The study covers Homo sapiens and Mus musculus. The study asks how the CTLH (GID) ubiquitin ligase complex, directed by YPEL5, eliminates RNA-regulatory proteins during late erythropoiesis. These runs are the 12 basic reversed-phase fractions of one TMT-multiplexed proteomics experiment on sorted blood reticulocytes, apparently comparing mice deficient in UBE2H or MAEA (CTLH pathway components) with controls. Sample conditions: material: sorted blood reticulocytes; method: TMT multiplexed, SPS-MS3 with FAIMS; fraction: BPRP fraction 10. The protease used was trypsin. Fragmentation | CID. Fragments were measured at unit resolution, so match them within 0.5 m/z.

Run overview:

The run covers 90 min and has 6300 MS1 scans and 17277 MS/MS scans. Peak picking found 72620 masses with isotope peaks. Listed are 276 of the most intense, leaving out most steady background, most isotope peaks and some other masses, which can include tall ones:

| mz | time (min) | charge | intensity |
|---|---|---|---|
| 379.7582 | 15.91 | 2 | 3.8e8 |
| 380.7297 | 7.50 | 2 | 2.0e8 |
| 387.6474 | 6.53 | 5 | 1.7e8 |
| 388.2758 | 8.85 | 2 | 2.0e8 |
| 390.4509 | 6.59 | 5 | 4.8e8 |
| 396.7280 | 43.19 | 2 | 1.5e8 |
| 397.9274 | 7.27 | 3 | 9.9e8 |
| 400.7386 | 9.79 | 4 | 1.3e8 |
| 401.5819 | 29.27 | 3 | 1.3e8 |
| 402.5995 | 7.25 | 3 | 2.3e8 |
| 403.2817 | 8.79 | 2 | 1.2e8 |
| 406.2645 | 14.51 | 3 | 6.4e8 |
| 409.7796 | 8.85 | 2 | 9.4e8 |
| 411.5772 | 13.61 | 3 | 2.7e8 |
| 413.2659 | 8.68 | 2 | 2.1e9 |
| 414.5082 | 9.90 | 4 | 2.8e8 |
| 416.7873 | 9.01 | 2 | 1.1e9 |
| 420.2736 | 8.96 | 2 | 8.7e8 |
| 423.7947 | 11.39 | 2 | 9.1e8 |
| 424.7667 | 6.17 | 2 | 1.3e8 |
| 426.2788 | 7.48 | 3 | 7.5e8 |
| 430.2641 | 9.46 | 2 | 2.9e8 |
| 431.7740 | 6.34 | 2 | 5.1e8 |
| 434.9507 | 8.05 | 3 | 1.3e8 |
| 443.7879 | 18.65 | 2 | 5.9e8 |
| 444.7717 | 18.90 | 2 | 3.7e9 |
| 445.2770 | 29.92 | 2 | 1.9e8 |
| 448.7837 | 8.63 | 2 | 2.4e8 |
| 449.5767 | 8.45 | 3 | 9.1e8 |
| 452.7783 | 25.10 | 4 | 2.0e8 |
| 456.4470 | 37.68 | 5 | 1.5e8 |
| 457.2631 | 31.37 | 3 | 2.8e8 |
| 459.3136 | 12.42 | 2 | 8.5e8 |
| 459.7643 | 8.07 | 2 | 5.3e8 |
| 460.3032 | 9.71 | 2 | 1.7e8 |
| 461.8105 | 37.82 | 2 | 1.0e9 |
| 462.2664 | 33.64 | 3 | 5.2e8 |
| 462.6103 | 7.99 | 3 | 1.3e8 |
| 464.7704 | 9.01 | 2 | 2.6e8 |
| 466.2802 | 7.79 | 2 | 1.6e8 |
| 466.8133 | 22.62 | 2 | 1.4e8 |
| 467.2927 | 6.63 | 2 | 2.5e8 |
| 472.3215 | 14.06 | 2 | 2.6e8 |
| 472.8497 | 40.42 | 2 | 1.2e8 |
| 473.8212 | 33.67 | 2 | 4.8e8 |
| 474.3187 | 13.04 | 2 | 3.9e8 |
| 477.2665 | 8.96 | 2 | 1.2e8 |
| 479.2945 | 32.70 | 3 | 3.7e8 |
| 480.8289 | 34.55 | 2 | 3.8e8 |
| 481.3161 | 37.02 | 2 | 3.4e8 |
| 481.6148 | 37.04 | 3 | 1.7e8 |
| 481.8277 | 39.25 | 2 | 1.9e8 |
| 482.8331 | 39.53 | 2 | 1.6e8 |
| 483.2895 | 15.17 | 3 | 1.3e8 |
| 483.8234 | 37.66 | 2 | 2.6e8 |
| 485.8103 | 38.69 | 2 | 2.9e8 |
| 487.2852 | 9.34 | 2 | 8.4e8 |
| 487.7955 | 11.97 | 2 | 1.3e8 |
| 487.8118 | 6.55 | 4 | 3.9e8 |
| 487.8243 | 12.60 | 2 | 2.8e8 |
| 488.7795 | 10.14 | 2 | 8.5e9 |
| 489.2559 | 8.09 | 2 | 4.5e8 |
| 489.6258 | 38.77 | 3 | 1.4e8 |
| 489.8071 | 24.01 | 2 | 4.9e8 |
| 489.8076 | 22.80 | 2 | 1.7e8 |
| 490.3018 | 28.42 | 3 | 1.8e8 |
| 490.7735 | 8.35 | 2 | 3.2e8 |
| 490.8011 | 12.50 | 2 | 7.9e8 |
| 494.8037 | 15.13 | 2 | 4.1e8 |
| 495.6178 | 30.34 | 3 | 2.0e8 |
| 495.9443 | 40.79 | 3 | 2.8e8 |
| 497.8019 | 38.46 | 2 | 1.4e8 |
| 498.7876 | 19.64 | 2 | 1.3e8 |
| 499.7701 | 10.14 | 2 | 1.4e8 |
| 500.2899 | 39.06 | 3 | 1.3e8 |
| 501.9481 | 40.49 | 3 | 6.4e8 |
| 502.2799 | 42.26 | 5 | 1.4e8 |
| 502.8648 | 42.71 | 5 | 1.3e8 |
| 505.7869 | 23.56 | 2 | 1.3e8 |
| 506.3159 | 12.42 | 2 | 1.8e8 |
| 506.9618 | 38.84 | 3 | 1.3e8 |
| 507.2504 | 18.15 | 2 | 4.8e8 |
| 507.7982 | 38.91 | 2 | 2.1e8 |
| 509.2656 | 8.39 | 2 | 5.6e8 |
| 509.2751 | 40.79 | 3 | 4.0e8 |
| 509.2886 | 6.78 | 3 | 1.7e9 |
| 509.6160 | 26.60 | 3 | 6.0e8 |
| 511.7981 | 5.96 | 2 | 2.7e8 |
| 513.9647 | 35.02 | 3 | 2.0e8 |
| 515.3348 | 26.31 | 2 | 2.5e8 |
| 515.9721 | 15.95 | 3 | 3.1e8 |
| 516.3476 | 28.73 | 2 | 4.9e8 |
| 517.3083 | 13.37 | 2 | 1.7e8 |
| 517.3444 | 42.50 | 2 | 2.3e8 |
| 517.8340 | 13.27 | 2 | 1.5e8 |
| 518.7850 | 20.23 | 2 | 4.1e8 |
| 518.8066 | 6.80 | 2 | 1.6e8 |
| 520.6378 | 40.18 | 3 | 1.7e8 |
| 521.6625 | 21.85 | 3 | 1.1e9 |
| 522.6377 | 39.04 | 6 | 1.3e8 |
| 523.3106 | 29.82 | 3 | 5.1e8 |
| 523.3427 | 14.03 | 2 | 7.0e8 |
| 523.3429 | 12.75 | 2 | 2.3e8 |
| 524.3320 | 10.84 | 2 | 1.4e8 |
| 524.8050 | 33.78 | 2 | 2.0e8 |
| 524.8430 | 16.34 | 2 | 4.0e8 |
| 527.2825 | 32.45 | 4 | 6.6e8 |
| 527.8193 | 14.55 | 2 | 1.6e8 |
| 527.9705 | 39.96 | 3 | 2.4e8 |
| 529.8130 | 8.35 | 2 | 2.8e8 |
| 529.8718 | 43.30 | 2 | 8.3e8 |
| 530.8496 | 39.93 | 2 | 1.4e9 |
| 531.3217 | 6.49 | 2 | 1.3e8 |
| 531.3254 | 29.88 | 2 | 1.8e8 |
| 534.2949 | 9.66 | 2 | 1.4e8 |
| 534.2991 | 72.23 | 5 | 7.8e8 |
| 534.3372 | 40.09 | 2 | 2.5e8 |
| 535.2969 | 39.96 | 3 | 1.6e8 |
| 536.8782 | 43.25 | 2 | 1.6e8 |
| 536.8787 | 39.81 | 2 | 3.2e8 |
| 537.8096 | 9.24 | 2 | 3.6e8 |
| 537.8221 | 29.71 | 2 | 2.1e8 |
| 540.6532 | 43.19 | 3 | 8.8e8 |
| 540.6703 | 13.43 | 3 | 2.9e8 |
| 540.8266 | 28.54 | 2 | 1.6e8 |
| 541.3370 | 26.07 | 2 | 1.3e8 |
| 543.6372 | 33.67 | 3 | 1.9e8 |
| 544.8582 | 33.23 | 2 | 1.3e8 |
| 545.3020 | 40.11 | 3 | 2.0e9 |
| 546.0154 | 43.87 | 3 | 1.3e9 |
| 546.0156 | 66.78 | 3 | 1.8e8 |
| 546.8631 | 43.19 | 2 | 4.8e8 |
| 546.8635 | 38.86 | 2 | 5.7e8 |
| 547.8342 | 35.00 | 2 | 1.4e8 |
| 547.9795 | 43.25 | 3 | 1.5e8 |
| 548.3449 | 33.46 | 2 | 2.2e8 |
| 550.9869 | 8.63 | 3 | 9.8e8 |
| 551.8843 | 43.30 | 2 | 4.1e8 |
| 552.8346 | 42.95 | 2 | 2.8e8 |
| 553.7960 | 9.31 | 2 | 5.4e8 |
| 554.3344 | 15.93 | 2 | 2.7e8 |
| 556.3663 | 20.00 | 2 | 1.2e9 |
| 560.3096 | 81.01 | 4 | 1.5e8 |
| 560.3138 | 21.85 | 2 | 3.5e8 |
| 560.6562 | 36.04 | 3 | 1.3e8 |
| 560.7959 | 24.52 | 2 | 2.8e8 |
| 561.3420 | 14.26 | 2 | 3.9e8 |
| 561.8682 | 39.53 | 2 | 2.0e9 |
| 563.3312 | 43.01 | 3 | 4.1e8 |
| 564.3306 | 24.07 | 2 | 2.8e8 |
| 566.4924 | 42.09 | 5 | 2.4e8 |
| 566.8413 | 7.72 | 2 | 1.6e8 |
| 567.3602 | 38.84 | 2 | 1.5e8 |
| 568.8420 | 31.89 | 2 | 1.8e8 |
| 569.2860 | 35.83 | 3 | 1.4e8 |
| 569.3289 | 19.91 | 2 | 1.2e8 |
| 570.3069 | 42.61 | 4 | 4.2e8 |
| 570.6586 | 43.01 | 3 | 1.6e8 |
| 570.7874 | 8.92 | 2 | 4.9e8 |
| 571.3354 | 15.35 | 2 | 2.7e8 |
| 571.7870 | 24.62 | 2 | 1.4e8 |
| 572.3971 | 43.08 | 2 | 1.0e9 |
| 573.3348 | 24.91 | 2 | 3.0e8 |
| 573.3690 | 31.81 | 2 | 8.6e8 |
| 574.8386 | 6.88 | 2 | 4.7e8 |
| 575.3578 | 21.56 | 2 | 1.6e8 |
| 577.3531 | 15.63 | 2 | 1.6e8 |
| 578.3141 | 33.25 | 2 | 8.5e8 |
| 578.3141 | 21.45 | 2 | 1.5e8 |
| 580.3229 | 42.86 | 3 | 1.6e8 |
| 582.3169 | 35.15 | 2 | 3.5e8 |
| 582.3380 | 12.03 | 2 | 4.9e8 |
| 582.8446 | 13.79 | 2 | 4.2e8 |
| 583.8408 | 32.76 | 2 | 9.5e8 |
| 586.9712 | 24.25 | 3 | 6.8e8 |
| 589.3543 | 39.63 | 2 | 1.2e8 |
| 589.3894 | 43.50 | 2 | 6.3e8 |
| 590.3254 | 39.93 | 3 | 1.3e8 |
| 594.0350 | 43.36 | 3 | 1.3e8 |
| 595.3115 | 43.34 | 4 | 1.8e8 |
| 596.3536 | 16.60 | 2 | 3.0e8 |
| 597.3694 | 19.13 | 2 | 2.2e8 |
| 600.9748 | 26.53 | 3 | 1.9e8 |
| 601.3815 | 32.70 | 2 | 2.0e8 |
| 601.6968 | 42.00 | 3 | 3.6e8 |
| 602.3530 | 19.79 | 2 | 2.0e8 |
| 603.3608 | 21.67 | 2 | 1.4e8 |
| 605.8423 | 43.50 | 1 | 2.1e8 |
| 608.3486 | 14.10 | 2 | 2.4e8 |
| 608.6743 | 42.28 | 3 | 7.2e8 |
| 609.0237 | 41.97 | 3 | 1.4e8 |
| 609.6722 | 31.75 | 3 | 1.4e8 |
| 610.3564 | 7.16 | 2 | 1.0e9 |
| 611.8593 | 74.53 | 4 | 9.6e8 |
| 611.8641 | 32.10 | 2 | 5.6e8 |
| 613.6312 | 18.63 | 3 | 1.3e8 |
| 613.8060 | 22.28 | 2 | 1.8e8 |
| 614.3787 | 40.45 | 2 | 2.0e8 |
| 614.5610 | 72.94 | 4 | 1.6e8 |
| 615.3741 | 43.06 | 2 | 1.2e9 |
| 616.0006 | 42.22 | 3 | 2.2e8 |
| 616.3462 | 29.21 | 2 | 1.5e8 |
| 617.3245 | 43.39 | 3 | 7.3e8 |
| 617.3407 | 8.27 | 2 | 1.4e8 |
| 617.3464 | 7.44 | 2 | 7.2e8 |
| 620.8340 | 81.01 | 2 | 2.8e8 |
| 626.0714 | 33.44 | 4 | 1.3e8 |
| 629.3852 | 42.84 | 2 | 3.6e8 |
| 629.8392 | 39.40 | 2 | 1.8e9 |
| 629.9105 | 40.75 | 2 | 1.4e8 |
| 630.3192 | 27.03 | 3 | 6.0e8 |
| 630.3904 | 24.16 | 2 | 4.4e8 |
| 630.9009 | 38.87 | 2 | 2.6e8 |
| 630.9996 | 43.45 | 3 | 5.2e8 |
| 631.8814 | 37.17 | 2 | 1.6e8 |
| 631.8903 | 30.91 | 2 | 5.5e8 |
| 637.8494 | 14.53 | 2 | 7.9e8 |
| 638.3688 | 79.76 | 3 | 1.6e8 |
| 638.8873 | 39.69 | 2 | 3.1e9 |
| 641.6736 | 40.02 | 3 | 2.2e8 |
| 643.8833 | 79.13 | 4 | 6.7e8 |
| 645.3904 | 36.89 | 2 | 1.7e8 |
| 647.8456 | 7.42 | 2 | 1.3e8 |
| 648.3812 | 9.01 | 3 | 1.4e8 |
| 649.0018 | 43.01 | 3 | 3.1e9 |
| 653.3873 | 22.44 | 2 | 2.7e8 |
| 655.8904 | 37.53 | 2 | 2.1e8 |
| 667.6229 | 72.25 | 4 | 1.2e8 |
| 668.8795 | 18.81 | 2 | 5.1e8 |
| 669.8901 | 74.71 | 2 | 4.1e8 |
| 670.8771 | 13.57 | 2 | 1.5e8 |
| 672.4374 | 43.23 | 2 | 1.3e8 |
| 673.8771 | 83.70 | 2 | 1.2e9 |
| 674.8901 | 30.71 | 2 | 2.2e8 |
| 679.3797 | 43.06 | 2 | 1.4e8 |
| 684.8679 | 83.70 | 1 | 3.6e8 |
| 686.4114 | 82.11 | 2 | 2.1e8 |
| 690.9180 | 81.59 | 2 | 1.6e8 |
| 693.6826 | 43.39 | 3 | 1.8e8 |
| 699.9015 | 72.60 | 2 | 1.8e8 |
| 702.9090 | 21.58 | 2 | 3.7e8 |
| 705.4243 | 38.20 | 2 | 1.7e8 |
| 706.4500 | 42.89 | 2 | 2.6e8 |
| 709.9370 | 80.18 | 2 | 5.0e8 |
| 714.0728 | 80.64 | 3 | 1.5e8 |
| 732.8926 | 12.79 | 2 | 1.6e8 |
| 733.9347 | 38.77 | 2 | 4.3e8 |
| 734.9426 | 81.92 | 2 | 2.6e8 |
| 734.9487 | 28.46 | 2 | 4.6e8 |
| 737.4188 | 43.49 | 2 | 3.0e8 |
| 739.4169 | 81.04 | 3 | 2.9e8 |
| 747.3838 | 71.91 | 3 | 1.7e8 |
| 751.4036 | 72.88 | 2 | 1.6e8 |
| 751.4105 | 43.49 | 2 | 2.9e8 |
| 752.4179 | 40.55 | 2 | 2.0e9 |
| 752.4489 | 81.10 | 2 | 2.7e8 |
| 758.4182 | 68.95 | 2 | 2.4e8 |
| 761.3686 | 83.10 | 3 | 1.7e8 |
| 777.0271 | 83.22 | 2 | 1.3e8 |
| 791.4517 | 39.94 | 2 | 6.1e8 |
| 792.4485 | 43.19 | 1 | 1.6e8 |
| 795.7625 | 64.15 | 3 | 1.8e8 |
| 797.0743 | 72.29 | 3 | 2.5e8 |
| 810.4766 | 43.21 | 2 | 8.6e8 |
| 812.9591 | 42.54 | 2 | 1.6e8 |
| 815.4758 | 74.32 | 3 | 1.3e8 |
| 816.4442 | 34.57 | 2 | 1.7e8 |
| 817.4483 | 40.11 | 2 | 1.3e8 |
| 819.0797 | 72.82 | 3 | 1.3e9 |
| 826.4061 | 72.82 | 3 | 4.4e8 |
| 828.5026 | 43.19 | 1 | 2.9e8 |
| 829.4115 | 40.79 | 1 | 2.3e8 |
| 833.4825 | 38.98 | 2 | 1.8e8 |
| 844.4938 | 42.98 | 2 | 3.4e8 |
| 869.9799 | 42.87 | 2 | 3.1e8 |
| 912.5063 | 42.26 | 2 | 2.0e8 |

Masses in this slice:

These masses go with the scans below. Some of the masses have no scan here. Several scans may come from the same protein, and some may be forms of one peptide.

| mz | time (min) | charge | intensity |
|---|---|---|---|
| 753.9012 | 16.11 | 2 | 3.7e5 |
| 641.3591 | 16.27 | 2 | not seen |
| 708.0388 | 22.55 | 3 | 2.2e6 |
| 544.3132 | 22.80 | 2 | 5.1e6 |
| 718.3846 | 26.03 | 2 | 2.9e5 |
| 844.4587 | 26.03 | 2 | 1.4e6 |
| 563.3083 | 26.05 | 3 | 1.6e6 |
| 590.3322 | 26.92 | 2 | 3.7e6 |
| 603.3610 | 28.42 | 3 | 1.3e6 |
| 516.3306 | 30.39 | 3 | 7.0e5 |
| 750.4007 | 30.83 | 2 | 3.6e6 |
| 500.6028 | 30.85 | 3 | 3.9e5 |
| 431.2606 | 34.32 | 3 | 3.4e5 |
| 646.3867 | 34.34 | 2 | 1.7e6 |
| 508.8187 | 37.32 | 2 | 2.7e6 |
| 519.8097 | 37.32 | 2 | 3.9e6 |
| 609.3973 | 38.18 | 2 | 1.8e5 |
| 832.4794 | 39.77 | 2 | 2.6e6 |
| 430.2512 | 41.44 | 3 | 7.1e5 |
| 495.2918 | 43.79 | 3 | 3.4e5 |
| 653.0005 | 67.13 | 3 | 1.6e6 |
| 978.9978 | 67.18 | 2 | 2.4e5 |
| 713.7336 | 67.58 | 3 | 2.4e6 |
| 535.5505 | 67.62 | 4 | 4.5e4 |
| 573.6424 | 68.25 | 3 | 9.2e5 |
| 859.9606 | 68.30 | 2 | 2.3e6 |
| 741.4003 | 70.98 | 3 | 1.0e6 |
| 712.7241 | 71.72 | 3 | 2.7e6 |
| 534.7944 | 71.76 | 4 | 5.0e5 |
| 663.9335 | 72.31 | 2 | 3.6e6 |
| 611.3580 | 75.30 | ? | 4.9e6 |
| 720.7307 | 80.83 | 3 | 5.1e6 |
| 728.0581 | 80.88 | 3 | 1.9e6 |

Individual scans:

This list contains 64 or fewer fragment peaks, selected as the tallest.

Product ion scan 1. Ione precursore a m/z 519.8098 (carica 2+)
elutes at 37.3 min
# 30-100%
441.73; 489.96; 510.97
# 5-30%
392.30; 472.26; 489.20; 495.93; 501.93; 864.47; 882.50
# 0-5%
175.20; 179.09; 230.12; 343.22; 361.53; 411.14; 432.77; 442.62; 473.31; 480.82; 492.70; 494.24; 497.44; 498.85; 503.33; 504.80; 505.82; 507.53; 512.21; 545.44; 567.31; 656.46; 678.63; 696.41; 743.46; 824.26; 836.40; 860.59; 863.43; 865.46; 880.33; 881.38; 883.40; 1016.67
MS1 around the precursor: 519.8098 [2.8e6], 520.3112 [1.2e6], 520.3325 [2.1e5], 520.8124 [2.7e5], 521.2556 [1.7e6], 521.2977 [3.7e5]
Peak labels: nothing assigned
Likeliest peptide: unknown

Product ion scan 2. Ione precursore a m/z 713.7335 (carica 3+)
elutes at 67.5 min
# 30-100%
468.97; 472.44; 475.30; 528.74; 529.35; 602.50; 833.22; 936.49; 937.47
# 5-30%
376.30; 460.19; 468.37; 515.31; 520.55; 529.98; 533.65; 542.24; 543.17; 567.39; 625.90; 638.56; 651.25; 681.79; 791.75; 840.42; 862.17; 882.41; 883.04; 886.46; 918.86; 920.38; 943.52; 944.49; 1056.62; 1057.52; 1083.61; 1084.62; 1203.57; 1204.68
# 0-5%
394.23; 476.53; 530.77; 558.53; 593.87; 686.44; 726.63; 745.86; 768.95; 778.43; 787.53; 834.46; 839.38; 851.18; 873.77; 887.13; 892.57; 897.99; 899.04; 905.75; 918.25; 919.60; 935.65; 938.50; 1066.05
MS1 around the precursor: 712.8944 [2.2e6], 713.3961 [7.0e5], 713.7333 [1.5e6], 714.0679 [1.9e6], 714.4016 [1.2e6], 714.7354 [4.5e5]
Peak labels: 376.30 y1, 468.97 y6^2+, 472.44 b8^2+, 475.30 y2, 515.31 b3, 528.74 b9^2+, 542.24 y7^2+, 602.50 b10^2+, 638.56 y3, 651.25 b11^2+, 787.53 b6, 833.22 b14^2+, 882.41 b15^2+, 886.46 b7, 936.49 y6, 937.47 y6 iso1, 943.52 b8, 944.49 b8 iso1, 1056.62 b9, 1057.52 b9 iso1, 1083.61 y7, 1084.62 y7 iso1, 1203.57 b10, 1204.68 b10 iso1
Likeliest peptide: [TMT6plex]-GEVSGQVGLFPSNYVK[TMT6plex] [confident]
From: Intersectin-1 (Itsn1, Q9Z0R4)

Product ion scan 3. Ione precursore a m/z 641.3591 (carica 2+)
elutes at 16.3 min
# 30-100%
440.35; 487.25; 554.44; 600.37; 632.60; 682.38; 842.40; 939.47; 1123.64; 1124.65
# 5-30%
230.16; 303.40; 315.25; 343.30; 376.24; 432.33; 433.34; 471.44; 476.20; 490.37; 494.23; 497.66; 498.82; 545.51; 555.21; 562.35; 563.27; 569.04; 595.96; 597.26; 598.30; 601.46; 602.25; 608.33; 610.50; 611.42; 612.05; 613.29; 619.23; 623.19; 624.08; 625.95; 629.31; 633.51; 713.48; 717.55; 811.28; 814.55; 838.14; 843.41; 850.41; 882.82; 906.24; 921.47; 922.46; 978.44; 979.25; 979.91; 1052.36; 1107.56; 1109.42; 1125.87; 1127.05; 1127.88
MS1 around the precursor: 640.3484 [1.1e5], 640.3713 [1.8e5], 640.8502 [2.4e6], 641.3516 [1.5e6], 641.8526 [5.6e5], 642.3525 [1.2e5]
Peak labels: 315.25 a1, 343.30 b1, 440.35 y3, 471.44 b2, 490.37 b6^2+, 554.44 b7^2+, 600.37 b3, 601.46 b3 iso1, 632.60 parent-18^2+, 682.38 y5, 713.48 b4, 811.28 y6, 814.55 a5, 842.40 b5, 843.41 b5 iso1, 921.47 y7-18, 939.47 y7, 1107.56 b7
Likeliest peptide: [TMT6plex]-IQELEHQR [confident]
From: Isoform 3 of Rab GTPase-activating protein 1-like (Rabgap1l, A6H6A9-3) (or a close relative)

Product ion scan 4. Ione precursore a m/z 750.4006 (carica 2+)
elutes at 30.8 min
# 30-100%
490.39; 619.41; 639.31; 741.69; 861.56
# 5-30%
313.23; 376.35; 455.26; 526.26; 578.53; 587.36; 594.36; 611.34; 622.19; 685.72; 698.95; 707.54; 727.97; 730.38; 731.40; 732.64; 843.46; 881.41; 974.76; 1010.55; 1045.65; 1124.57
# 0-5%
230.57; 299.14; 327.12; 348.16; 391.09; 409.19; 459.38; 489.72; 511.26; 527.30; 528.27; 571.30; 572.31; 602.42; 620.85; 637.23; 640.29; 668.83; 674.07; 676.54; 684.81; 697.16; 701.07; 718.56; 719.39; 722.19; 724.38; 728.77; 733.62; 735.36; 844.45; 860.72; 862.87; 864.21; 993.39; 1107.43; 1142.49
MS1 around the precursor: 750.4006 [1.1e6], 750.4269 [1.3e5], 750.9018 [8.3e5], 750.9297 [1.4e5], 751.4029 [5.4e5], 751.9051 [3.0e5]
Peak labels: 299.14 a2, 327.12 b2, 376.35 y1, 455.26 b3, 490.39 y2, 526.26 b4, 527.30 b4 iso1, 578.53 y8-18^2+, 587.36 y8^2+, 602.42 y3-17, 611.34 a5, 619.41 y3, 639.31 b5, 640.29 b5 iso1, 730.38 y4-18, 735.36 b6-17, 741.69 parent-18^2+, 843.46 y5-18, 861.56 y5, 881.41 b7, 974.76 y6, 1010.55 b8, 1045.65 y7, 1124.57 b9
Likeliest peptide: YYQAILEENK[TMT6plex] [confident]
From: Tubulin--tyrosine ligase-like protein 12 (Ttll12, Q3UDE2)

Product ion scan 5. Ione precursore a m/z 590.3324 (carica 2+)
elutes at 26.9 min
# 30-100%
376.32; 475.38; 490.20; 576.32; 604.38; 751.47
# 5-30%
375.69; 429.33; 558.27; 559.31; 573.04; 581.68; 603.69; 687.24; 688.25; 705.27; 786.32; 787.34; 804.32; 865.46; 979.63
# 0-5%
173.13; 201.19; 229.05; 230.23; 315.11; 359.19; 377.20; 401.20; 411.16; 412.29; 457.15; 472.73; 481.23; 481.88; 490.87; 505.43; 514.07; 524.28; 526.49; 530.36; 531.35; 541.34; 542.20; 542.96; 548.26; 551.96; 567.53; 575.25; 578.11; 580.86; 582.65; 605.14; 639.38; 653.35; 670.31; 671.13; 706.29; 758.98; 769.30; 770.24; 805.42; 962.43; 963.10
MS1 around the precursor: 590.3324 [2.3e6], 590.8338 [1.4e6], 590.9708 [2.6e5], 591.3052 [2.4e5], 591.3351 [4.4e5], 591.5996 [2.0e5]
Peak labels: 173.13 a2, 201.19 b2, 315.11 b3, 376.32 y1, 377.20 y1 iso1, 412.29 b4-17, 429.33 b4, 475.38 y2, 490.20 y6^2+, 548.26 a5, 558.27 b5-18, 576.32 b5, 581.68 parent-18^2+, 604.38 y3, 687.24 b6-18, 688.25 b6-17, 705.27 b6, 706.29 b6 iso1, 751.47 y4, 786.32 b7-18, 787.34 b7-17, 804.32 b7, 805.42 b7 iso1, 865.46 y5, 979.63 y6
Likeliest peptide: SINNFEVK[TMT6plex] [confident]
From: Caspase-3 (Casp3, P70677)

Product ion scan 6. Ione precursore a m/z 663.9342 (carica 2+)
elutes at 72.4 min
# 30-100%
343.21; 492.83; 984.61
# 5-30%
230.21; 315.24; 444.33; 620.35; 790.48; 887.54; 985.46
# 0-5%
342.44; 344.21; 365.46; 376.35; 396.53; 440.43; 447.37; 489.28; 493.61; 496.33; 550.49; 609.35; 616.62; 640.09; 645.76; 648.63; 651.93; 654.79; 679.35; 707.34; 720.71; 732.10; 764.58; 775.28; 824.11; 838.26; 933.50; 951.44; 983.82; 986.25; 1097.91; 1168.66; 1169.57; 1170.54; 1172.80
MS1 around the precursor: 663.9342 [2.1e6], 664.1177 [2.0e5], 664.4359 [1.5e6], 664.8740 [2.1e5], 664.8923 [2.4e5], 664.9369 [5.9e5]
Peak labels: 315.24 a1, 343.21 b1, 376.35 y1, 444.33 y6^2+, 489.28 y2, 492.83 y7^2+, 620.35 y3, 707.34 b5, 790.48 y5, 887.54 y6, 951.44 b7, 984.61 y7, 985.46 y7 iso1
Likeliest peptide: [TMT6plex]-LPPGIMIK[TMT6plex] [confident]
From: HECT domain E3 ubiquitin protein ligase 4 (Hectd4, E9Q2E4)

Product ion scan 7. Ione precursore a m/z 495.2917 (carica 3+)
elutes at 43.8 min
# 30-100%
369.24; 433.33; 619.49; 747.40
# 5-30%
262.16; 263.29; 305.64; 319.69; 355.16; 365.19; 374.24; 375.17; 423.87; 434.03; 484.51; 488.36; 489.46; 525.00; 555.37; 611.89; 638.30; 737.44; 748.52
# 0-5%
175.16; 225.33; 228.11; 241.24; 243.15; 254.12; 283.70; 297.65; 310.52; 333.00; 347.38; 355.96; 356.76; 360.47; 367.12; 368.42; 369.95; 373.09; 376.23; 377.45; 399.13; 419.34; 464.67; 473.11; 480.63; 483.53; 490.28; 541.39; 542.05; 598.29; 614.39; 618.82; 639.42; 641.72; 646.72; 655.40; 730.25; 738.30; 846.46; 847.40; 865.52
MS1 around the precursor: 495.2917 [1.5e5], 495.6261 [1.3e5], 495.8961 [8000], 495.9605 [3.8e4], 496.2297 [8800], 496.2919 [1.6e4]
Peak labels: 175.16 y1, 262.16 y2, 319.69 b4^2+, 365.19 y6-18^2+, 367.12 b1, 369.24 b5^2+, 374.24 y6^2+, 375.17 y3, 376.23 y3 iso1, 423.87 y7^2+, 433.33 b6^2+, 488.36 y4, 555.37 b8^2+, 611.89 b9^2+, 619.49 y5, 638.30 b4, 639.42 b4 iso1, 655.40 b10^2+, 737.44 b5, 738.30 b5 iso1, 747.40 y6, 748.52 y6 iso1, 865.52 b6
Likeliest peptide: [TMT6plex]-HTGLVQMLLSR [confident]
From: 2-5A-dependent ribonuclease (Rnasel, Q05921)

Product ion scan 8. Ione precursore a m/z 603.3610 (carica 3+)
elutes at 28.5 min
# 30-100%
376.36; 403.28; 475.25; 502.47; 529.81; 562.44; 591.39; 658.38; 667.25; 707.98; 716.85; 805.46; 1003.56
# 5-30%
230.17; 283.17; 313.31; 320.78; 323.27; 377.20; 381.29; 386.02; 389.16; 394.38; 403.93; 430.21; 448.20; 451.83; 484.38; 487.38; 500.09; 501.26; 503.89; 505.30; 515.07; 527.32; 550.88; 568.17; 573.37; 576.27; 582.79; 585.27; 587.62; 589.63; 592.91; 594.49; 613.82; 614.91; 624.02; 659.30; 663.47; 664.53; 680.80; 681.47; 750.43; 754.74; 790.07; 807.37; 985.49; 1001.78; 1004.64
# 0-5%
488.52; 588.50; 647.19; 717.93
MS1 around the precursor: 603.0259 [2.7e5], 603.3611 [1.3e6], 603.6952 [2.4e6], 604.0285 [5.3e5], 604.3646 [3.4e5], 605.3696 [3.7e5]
Peak labels: 230.17 b3, 283.17 b4-18, 376.36 y1, 377.20 y1 iso1, 403.28 b6^2+, 430.21 b5-18, 448.20 b5, 451.83 b7^2+, 475.25 y2, 501.26 b8^2+, 502.47 y8^2+, 527.32 y11^3+, 529.81 b9^2+, 550.88 y12^3+, 562.44 y3, 573.37 b10^2+, 614.91 b11-18^2+, 624.02 b11^2+, 658.38 b12-18^2+, 663.47 y4, 664.53 y4 iso1, 667.25 b12^2+, 680.80 y9^2+, 707.98 b13-18^2+, 716.85 b13^2+, 750.43 y5, 754.74 y10^2+, 790.07 y11^2+, 805.46 b6, 807.37 y6, 1001.78 b8, 1003.56 y8, 1004.64 y8 iso1
Likeliest peptide: SAAAFK[TMT6plex]PVGSTSVK[TMT6plex] [confident]
From: PDZ and LIM domain protein 5 (Pdlim5, Q8CI51)

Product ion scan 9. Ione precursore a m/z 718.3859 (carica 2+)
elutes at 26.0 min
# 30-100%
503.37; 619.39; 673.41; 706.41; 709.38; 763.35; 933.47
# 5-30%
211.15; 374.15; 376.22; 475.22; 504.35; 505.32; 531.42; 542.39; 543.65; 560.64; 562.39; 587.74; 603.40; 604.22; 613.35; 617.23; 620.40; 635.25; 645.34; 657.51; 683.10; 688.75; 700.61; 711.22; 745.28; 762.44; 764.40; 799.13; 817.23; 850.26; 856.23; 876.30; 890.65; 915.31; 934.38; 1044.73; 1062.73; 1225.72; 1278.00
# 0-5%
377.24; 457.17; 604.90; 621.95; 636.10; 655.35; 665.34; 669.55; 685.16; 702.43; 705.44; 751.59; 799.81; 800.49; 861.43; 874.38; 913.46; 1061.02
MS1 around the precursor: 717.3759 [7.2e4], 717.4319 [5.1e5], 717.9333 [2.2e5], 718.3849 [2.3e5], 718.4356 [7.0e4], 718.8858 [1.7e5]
Peak labels: 211.15 b2, 374.15 b3, 376.22 y1, 377.24 y1 iso1, 475.22 a4, 503.37 b4, 504.35 b4 iso1, 505.32 y2, 542.39 b5-18, 562.39 y3, 613.35 y10^2+, 619.39 y4, 620.40 y4 iso1, 645.34 a6, 655.35 b6-18, 673.41 b6, 702.43 a7, 706.41 y5, 709.38 parent-18^2+, 745.28 y6-18, 763.35 y6, 764.40 y6 iso1, 817.23 b8, 856.23 b9-18, 874.38 b9, 876.30 y7, 913.46 b10-18, 933.47 y8, 934.38 y8 iso1, 1062.73 y9, 1225.72 y10
Likeliest peptide: PLYEGLGSGGEK[TMT6plex] [confident]
From: Actin-related protein 10 (Actr10, Q9QZB7)

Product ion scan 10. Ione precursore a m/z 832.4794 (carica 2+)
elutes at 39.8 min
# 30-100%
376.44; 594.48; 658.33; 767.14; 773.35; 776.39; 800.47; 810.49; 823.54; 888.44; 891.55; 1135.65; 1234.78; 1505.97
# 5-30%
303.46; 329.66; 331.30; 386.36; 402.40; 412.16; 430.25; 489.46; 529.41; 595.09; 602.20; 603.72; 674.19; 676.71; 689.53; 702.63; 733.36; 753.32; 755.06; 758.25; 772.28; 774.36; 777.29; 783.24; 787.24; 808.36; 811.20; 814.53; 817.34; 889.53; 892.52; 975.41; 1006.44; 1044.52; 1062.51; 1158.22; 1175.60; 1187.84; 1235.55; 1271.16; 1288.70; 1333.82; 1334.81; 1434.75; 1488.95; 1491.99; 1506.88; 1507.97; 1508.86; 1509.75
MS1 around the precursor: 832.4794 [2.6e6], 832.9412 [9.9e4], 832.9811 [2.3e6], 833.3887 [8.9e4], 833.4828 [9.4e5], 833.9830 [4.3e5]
Peak labels: 331.30 b1, 376.44 y1, 402.40 a2, 412.16 b2-18, 430.25 b2, 489.46 y2, 529.41 b3, 658.33 b4, 689.53 y4, 773.35 b5, 774.36 b5 iso1, 776.39 y5, 777.29 y5 iso1, 823.54 parent-18^2+, 888.44 b6, 889.53 b6 iso1, 891.55 y6, 892.52 y6 iso1, 975.41 b7, 1006.44 y7, 1044.52 b8-18, 1062.51 b8, 1135.65 y8, 1175.60 b9, 1234.78 y9, 1288.70 b10, 1333.82 y10, 1334.81 y10 iso1
Likeliest peptide: [TMT6plex]-TVVEDDSSLIK[TMT6plex] [confident]
From: 2-5A-dependent ribonuclease (Rnasel, Q05921)

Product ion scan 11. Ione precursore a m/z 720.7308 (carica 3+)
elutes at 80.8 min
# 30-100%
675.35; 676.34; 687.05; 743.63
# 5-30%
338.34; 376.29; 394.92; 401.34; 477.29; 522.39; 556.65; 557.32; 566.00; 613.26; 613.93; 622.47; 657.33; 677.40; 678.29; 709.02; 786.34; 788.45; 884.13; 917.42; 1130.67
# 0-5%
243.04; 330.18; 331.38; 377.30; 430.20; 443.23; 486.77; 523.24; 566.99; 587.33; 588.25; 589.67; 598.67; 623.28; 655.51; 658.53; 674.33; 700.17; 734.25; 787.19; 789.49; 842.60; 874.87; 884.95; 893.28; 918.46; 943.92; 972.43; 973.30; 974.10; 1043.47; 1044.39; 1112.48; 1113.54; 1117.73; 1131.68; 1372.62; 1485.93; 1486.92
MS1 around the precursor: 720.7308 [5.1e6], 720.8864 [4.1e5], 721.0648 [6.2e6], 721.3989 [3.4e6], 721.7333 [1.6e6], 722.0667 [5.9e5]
Peak labels: 338.34 y4^2+, 376.29 y1, 377.30 y1 iso1, 394.92 y5^2+, 430.20 b2, 477.29 y2, 522.39 b7^2+, 566.00 b8^2+, 613.26 b9-18^2+, 622.47 b9^2+, 657.33 y4-18, 675.35 y4, 676.34 y4 iso1, 687.05 b10^2+, 743.63 b11^2+, 786.34 b5, 787.19 b5 iso1, 788.45 y5, 789.49 y5 iso1, 884.13 b14-18^2+, 917.42 y6, 918.46 y6 iso1, 972.43 b6, 973.30 b6 iso1, 1043.47 b7, 1112.48 b8-18, 1372.62 b10
Likeliest peptide: [TMT6plex]-AEPMQWASLELPTTK[TMT6plex] [confident]
From: Cysteine and histidine-rich domain-containing protein 1 (Chordc1, Q9D1P4)

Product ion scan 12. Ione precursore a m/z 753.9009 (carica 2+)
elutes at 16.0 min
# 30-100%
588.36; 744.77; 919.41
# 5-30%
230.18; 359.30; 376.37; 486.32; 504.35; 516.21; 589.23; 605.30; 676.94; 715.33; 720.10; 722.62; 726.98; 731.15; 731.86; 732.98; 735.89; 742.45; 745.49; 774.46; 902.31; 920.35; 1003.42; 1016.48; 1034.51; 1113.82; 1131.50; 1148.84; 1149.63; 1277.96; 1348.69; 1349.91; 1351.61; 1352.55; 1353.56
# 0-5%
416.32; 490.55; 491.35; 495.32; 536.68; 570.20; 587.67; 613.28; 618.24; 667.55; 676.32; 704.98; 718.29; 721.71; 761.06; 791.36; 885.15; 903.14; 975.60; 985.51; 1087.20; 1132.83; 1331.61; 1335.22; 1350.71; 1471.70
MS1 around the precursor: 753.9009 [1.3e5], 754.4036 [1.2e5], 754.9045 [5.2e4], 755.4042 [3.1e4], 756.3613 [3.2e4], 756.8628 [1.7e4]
Peak labels: 359.30 b1 or y1-17, 376.37 y1, 486.32 y2-18, 504.35 y2, 570.20 b3-18, 588.36 b3, 589.23 b3 iso1, 605.30 y3, 715.33 y4-18, 744.77 parent-18^2+, 774.46 b4, 902.31 b5, 903.14 b5 iso1, 919.41 y5, 920.35 y5 iso1, 985.51 b6-18, 1003.42 b6, 1016.48 y6-18, 1034.51 y6, 1131.50 b7, 1148.84 y7
Likeliest peptide: [TMT6plex]-ENDWQTQK[TMT6plex] [confident]
From: Tyrosyl-DNA phosphodiesterase 2 (Tdp2, Q9JJX7)

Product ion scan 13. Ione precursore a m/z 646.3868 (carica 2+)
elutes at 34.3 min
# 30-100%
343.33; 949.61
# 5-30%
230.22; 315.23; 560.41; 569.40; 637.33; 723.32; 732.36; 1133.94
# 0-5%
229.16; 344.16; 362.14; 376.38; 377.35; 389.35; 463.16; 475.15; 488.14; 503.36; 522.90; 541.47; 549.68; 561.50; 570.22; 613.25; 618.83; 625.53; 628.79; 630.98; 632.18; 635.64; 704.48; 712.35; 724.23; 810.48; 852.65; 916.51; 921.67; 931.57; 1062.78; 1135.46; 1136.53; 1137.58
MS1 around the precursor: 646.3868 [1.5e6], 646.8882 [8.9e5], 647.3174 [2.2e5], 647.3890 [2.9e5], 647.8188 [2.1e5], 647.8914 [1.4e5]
Peak labels: 315.23 a1, 343.33 b1, 376.38 y1, 377.35 y1 iso1, 560.41 y3, 561.50 y3 iso1, 569.40 b3, 570.22 b3 iso1, 637.33 parent-18^2+, 723.32 y4, 724.23 y4 iso1, 732.36 b4, 852.65 y5, 916.51 b6, 949.61 y6
Likeliest peptide: [TMT6plex]-LPEYPSK[TMT6plex] [confident]
From: E3 ubiquitin-protein ligase HACE1 (Hace1, Q3U0D9)

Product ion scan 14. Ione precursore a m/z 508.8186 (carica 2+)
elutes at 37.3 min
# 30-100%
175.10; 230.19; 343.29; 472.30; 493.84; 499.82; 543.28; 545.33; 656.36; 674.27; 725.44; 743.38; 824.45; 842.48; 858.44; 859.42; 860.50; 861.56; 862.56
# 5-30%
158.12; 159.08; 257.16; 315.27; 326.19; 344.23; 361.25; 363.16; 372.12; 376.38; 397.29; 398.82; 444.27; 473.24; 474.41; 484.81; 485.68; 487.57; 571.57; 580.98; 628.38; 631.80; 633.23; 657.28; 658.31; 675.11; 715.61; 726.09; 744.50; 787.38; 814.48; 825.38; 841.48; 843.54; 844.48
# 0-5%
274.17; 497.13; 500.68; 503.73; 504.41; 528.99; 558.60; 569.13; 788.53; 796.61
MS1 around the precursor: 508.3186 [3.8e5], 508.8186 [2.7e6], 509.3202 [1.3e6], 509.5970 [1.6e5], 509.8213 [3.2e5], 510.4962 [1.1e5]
Peak labels: 158.12 y1-17, 175.10 y1, 257.16 y2-17, 274.17 y2, 315.27 a1, 343.29 b1, 361.25 y3, 444.27 a2, 472.30 b2, 473.24 b2 iso1, 474.41 y4, 499.82 parent-18^2+, 543.28 b3, 545.33 y5, 628.38 a4, 656.36 b4, 674.27 y6, 675.11 y6 iso1, 725.44 b5-18, 743.38 b5, 744.50 b5 iso1, 814.48 a6, 824.45 b6-18, 825.38 b6-18 iso1, 842.48 b6, 843.54 b6 iso1
Likeliest peptide: [TMT6plex]-LEALSVR [confident]
From: Ran-specific GTPase-activating protein (Ranbp1, P34022)

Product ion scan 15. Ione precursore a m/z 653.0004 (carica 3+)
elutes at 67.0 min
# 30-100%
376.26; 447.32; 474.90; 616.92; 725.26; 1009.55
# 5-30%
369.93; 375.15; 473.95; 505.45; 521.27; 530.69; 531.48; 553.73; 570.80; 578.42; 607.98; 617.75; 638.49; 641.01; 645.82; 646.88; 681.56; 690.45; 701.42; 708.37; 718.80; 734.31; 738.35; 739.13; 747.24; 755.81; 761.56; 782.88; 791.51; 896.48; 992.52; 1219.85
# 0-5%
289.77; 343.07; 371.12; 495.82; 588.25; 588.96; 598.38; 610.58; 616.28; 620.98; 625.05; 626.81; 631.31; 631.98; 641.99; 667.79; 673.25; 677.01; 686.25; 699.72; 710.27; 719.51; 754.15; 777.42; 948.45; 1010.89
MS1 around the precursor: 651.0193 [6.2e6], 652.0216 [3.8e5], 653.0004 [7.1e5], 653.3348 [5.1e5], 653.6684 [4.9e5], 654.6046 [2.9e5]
Peak labels: 369.93 y4^2+, 375.15 b3-18, 376.26 y1, 447.32 y2, 474.90 y6^2+, 505.45 b9^2+, 521.27 b4, 531.48 y7^2+, 553.73 b10^2+, 578.42 y3, 610.58 b11^2+, 616.92 y9^2+, 690.45 y10^2+ or b12^2+, 708.37 b6-17, 718.80 y11^2+, 725.26 b6, 738.35 y4, 755.81 b13^2+, 791.51 b14^2+, 896.48 b8, 948.45 y6, 992.52 b9-17, 1009.55 b9
Likeliest peptide: YTQQGFGNLPIC[Carbamidomethyl]MAK[TMT6plex] [confident]
From: Monofunctional C1-tetrahydrofolate synthase, mitochondrial (Mthfd1l, Q3V3R1)

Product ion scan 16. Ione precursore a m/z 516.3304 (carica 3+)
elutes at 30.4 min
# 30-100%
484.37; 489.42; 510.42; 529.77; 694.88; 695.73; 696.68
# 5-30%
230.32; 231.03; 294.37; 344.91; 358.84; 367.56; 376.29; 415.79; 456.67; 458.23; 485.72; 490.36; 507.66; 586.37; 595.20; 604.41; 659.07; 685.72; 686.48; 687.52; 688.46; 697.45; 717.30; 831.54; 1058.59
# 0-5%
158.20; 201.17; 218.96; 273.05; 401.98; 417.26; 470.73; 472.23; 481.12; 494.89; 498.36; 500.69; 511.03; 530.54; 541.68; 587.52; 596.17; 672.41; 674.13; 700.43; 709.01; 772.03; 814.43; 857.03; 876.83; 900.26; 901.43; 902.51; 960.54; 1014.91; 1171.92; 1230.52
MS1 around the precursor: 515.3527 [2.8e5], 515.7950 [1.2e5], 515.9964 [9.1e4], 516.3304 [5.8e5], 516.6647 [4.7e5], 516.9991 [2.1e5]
Peak labels: 294.37 b1^2+, 358.84 b2^2+, 376.29 y1, 415.79 b3^2+, 489.42 y2, 490.36 y2 iso1, 510.42 parent-18^3+, 529.77 b5^2+, 586.37 b6^2+ or y3-18, 604.41 y3, 700.43 y4-17, 831.54 y5, 960.54 y6, 1058.59 b5
Likeliest peptide: [TMT6plex]-K[TMT6plex]ENLDLK[TMT6plex] [confident]
From: Phosphatidylinositol 3-kinase catalytic subunit type 3 (Pik3c3, Q6PF93)

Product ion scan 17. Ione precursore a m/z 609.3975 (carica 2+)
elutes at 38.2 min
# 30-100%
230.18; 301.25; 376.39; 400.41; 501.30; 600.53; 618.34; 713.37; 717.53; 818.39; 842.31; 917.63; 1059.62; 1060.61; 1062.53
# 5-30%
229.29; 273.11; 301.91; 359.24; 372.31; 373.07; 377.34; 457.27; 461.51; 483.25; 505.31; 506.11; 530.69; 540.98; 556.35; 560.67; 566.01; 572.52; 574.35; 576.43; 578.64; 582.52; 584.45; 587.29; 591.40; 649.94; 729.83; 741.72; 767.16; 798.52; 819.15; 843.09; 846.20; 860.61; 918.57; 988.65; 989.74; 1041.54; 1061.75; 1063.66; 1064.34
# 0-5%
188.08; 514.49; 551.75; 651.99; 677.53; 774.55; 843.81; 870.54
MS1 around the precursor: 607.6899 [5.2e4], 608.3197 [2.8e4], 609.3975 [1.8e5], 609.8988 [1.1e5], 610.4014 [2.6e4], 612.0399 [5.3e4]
Peak labels: 273.11 a1, 301.25 b1, 359.24 y1-17 or y4^2+, 372.31 a2, 376.39 y1, 377.34 y1 iso1, 400.41 b2, 483.25 b3-18, 501.30 b3, 505.31 y2, 582.52 b4-18, 600.53 parent-18^2+, 618.34 y3, 713.37 b5, 717.53 y4, 818.39 y5, 842.31 b6, 917.63 y6, 918.57 y6 iso1
Likeliest peptide: [TMT6plex]-AVTVLEK[TMT6plex] [confident]
From: Biotin--protein ligase (Hlcs, Q920N2)

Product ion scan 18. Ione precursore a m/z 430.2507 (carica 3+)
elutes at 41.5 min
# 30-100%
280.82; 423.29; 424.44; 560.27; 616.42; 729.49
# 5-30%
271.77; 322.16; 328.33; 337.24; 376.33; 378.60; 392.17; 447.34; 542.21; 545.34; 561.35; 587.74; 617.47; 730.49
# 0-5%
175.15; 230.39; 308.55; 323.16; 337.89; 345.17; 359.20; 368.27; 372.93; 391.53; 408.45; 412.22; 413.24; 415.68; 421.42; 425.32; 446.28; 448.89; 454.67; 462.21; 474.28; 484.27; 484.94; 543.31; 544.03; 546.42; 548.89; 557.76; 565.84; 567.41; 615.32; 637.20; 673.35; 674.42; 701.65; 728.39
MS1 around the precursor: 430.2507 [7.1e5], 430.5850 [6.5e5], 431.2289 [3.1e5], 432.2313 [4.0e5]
Peak labels: 175.15 y1, 271.77 y4-18^2+, 280.82 y4^2+, 322.16 y2, 337.24 y5^2+, 372.93 y6^2+, 408.45 y7^2+, 423.29 y3, 424.44 parent-18^3+, 474.28 b2, 484.27 b7^2+, 545.34 b3, 546.42 b3 iso1, 560.27 y4, 561.35 y4 iso1, 616.42 b4, 617.47 b4 iso1, 673.35 y5, 729.49 b5, 730.49 b5 iso1
Likeliest peptide: [TMT6plex]-MLAAIHTFR [confident]
From: Intermediate conductance calcium-activated potassium channel protein 4 (Kcnn4, O89109)

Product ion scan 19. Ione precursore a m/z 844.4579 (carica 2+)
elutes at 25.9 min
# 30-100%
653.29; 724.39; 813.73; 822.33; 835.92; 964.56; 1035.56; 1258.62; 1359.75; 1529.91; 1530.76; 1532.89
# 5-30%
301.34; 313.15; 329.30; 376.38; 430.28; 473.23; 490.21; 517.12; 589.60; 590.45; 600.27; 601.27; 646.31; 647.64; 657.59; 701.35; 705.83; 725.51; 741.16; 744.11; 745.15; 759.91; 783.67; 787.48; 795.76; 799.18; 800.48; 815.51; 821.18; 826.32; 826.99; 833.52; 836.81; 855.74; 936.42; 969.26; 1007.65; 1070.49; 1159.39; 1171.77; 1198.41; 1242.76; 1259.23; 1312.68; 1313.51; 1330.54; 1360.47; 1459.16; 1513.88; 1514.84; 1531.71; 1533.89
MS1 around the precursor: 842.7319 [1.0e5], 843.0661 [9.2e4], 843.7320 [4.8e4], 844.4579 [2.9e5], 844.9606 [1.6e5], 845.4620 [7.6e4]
Peak labels: 301.34 a1, 329.30 b1, 376.38 y1, 430.28 b2, 473.23 y2-17, 490.21 y2, 653.29 y3, 701.35 b5-18, 724.39 y4, 725.51 y4 iso1, 815.51 b6-18, 833.52 b6, 835.92 parent-18^2+, 964.56 b7, 1035.56 b8, 1070.49 y7, 1171.77 y8, 1258.62 y9, 1312.68 b10, 1313.51 b10 iso1, 1359.75 y10
Likeliest peptide: [TMT6plex]-VTSTTNMAYNK[TMT6plex] [confident]
From: PDZ and LIM domain protein 5 (Pdlim5, Q8CI51)

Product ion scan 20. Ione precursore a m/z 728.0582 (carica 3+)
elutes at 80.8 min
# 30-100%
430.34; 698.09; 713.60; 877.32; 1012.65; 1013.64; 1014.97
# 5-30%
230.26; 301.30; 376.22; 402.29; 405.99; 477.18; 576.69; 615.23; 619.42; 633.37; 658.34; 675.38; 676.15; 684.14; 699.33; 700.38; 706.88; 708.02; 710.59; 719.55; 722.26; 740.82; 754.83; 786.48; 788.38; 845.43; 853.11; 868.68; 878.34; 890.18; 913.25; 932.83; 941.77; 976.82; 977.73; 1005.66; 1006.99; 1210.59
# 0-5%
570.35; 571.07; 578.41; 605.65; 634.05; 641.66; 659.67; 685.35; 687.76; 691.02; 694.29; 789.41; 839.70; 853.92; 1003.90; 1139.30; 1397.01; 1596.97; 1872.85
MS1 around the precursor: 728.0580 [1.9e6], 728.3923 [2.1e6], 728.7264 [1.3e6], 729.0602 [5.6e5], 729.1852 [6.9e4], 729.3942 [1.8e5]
Compared with scan 11, this peptide measures about 21.98 Da heavier. Shared peaks include that scan's b2, b5, y1, y2, y4 and y5. Shifted by that mass, divided by the ion's charge: scan 11's b10^2+ to 698.09, b11^2+ to 754.83.
Peak labels: 301.30 b1, 376.22 y1, 402.29 a2, 430.34 b2, 477.18 y2, 570.35 y8^2+, 578.41 y3, 658.34 b4, 675.38 y4, 698.09 b10^2+, 722.26 parent-18^3+, 754.83 b11^2+, 786.48 b5, 788.38 y5, 789.41 y5 iso1, 877.32 y13^2+, 932.83 y14-18^2+ or y14-17^2+, 941.77 y14^2+, 1210.59 y9, 1397.01 y10
Likeliest peptide: [TMT6plex]-AEPMQWASLELPTTK[TMT6plex] + a sodium ion in place of a proton (+21.982 Da) (site open) [fairly confident]
From: Cysteine and histidine-rich domain-containing protein 1 (Chordc1, Q9D1P4)

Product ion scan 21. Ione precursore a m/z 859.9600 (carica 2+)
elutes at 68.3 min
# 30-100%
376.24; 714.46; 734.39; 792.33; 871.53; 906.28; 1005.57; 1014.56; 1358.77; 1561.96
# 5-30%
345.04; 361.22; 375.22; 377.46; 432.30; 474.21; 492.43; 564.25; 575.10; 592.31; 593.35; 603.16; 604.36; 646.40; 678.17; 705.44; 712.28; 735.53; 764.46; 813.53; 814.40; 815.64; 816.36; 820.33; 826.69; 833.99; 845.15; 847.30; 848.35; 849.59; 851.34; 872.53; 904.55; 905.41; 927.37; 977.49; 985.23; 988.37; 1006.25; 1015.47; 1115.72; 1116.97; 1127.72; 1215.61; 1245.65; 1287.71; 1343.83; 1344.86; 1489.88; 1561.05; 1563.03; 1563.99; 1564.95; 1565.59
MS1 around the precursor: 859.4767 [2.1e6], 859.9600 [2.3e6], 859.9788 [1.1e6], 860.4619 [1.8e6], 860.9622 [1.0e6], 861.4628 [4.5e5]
Peak labels: 361.22 b1, 375.22 y3, 432.30 b2, 564.25 a3, 592.31 b3, 593.35 b3 iso1, 705.44 b4, 714.46 y6, 764.46 a5, 792.33 b5, 813.53 y7, 1005.57 b7, 1014.56 y9, 1015.47 y9 iso1, 1127.72 y10, 1215.61 b9, 1287.71 y11, 1344.86 b10, 1358.77 y12
Likeliest peptide: [TMT6plex]-MAC[Carbamidomethyl]LSNVPIESLR [confident]
From: HECT domain E3 ubiquitin protein ligase 4 (Hectd4, E9Q2E4)

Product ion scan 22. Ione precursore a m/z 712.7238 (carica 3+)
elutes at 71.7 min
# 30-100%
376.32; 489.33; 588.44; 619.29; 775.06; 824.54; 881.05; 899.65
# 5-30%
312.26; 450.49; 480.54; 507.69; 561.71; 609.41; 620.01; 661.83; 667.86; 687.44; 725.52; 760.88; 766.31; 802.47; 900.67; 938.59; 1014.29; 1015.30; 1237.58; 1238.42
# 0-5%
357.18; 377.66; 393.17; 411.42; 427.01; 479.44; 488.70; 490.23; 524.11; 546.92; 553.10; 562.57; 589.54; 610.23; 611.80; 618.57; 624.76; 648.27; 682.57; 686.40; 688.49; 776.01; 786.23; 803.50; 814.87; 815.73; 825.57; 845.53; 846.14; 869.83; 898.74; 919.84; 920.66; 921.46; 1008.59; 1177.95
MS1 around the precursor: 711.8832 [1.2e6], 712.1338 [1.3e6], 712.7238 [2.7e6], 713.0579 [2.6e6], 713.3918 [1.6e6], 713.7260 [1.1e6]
Peak labels: 376.32 y1, 450.49 y6^2+, 480.54 b6^2+, 489.33 y2, 490.23 y2 iso1, 507.69 y7^2+, 561.71 b7^2+, 588.44 y3, 619.29 b8^2+, 667.86 b9^2+, 686.40 a4, 687.44 y4, 688.49 y4 iso1, 725.52 b10^2+, 775.06 b11^2+, 802.47 y5, 803.50 y5 iso1, 824.54 b12^2+, 845.53 b5, 881.05 b13^2+, 899.65 y6, 900.67 y6 iso1, 1237.58 b8, 1238.42 b8 iso1
Likeliest peptide: [TMT6plex]-HFTVMNYDPDVVLK[TMT6plex] [confident]
From: Tubulin--tyrosine ligase-like protein 12 (Ttll12, Q3UDE2)

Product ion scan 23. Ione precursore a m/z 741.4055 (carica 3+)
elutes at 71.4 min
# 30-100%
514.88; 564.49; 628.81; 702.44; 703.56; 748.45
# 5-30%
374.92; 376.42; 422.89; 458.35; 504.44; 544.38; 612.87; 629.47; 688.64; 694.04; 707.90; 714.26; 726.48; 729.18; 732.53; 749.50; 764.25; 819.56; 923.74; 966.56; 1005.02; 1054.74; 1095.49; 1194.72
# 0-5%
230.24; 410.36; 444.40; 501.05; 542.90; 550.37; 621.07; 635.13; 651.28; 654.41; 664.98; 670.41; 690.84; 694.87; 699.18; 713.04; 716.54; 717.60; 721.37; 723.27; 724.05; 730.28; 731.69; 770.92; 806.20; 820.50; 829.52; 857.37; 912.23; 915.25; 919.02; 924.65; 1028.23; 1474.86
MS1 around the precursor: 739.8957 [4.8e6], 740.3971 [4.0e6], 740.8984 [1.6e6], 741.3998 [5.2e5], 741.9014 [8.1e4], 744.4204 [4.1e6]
Peak labels: 374.92 y4^2+, 376.42 y1, 410.36 y5^2+, 422.89 b5^2+, 458.35 b6^2+, 504.44 y2, 514.88 b7^2+, 544.38 b3, 564.49 b8^2+, 628.81 b9^2+, 654.41 y9^2+, 702.44 b10^2+, 729.18 b11-18^2+, 748.45 y4, 749.50 y4 iso1, 819.56 y5, 820.50 y5 iso1, 966.56 y6, 1095.49 y7, 1194.72 y8, 1474.86 b11
Likeliest peptide: [TMT6plex]-GQEYHAIVEFAPFQK[TMT6plex] [confident]
From: UPF3 regulator of nonsense transcripts homolog B (yeast) (Upf3b, Q3ULL6)

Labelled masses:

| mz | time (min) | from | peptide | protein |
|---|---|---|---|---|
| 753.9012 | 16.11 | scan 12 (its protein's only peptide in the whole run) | [TMT6plex]-ENDWQTQK[TMT6plex] | Tdp2 (rests on one peptide) |
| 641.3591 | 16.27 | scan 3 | [TMT6plex]-IQELEHQR | Rabgap1l (or a close relative) |
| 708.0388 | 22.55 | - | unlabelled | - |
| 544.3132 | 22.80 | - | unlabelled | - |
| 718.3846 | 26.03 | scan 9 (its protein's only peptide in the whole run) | PLYEGLGSGGEK[TMT6plex] | Actr10 (rests on one peptide) |
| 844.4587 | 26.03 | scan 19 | [TMT6plex]-VTSTTNMAYNK[TMT6plex] | Pdlim5 |
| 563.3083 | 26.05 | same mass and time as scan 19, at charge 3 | [TMT6plex]-VTSTTNMAYNK[TMT6plex] | Pdlim5 |
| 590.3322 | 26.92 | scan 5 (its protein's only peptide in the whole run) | SINNFEVK[TMT6plex] | Casp3 (rests on one peptide) |
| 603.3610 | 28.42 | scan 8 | SAAAFK[TMT6plex]PVGSTSVK[TMT6plex] | Pdlim5 |
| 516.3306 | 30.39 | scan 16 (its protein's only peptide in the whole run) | [TMT6plex]-K[TMT6plex]ENLDLK[TMT6plex] | Pik3c3 (rests on one peptide) |
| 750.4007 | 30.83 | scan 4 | YYQAILEENK[TMT6plex] | Ttll12 |
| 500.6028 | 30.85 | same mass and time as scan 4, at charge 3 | YYQAILEENK[TMT6plex] | Ttll12 |
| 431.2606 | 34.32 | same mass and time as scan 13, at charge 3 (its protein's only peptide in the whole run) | [TMT6plex]-LPEYPSK[TMT6plex] | Hace1 (rests on one peptide) |
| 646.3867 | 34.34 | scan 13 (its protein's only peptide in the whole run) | [TMT6plex]-LPEYPSK[TMT6plex] | Hace1 (rests on one peptide) |
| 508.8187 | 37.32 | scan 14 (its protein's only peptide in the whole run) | [TMT6plex]-LEALSVR | Ranbp1 (rests on one peptide) |
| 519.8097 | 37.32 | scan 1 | unlabelled | - |
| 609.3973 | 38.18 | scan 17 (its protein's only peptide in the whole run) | [TMT6plex]-AVTVLEK[TMT6plex] | Hlcs (rests on one peptide) |
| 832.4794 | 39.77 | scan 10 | [TMT6plex]-TVVEDDSSLIK[TMT6plex] | Rnasel |
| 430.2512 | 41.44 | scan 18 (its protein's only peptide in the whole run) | [TMT6plex]-MLAAIHTFR | Kcnn4 (rests on one peptide) |
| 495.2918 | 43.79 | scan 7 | [TMT6plex]-HTGLVQMLLSR | Rnasel |
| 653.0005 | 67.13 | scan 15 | YTQQGFGNLPIC[Carbamidomethyl]MAK[TMT6plex] | Mthfd1l |
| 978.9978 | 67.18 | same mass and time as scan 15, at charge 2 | YTQQGFGNLPIC[Carbamidomethyl]MAK[TMT6plex] | Mthfd1l |
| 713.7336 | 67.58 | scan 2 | [TMT6plex]-GEVSGQVGLFPSNYVK[TMT6plex] | Itsn1 |
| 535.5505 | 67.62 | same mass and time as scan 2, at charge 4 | [TMT6plex]-GEVSGQVGLFPSNYVK[TMT6plex] | Itsn1 |
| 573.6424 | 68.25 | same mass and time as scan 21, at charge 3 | [TMT6plex]-MAC[Carbamidomethyl]LSNVPIESLR | Hectd4 |
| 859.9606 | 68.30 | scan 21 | [TMT6plex]-MAC[Carbamidomethyl]LSNVPIESLR | Hectd4 |
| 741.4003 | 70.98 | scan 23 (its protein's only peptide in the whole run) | [TMT6plex]-GQEYHAIVEFAPFQK[TMT6plex] | Upf3b (rests on one peptide) |
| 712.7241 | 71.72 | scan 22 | [TMT6plex]-HFTVMNYDPDVVLK[TMT6plex] | Ttll12 |
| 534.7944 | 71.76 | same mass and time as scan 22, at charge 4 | [TMT6plex]-HFTVMNYDPDVVLK[TMT6plex] | Ttll12 |
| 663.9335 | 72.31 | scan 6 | [TMT6plex]-LPPGIMIK[TMT6plex] | Hectd4 |
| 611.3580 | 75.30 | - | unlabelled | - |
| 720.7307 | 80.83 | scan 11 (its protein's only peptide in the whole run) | [TMT6plex]-AEPMQWASLELPTTK[TMT6plex] | Chordc1 (rests on one peptide) |
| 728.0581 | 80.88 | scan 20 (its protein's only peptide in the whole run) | [TMT6plex]-AEPMQWASLELPTTK[TMT6plex] with a sodium ion in place of a proton (+21.982 Da) (unlocalised) | Chordc1 (rests on one peptide) |

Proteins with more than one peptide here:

- Scans 4 and 22: 2 peptides of Tubulin--tyrosine ligase-like protein 12 (Ttll12, Q3UDE2). These scans cover residues 273-282 and 506-519 of its 639 residues.
- Scans 6 and 21: 2 peptides of HECT domain E3 ubiquitin protein ligase 4 (Hectd4, E9Q2E4). These scans cover residues 1294-1301 and 3925-3937 of its 4418 residues.
- Scans 7 and 10: 2 peptides of 2-5A-dependent ribonuclease (Rnasel, Q05921). These scans cover residues 21-31 and 251-261 of its 735 residues.
- Scans 8 and 19: 2 peptides of PDZ and LIM domain protein 5 (Pdlim5, Q8CI51). These scans cover residues 117-127 and 345-358 of its 591 residues.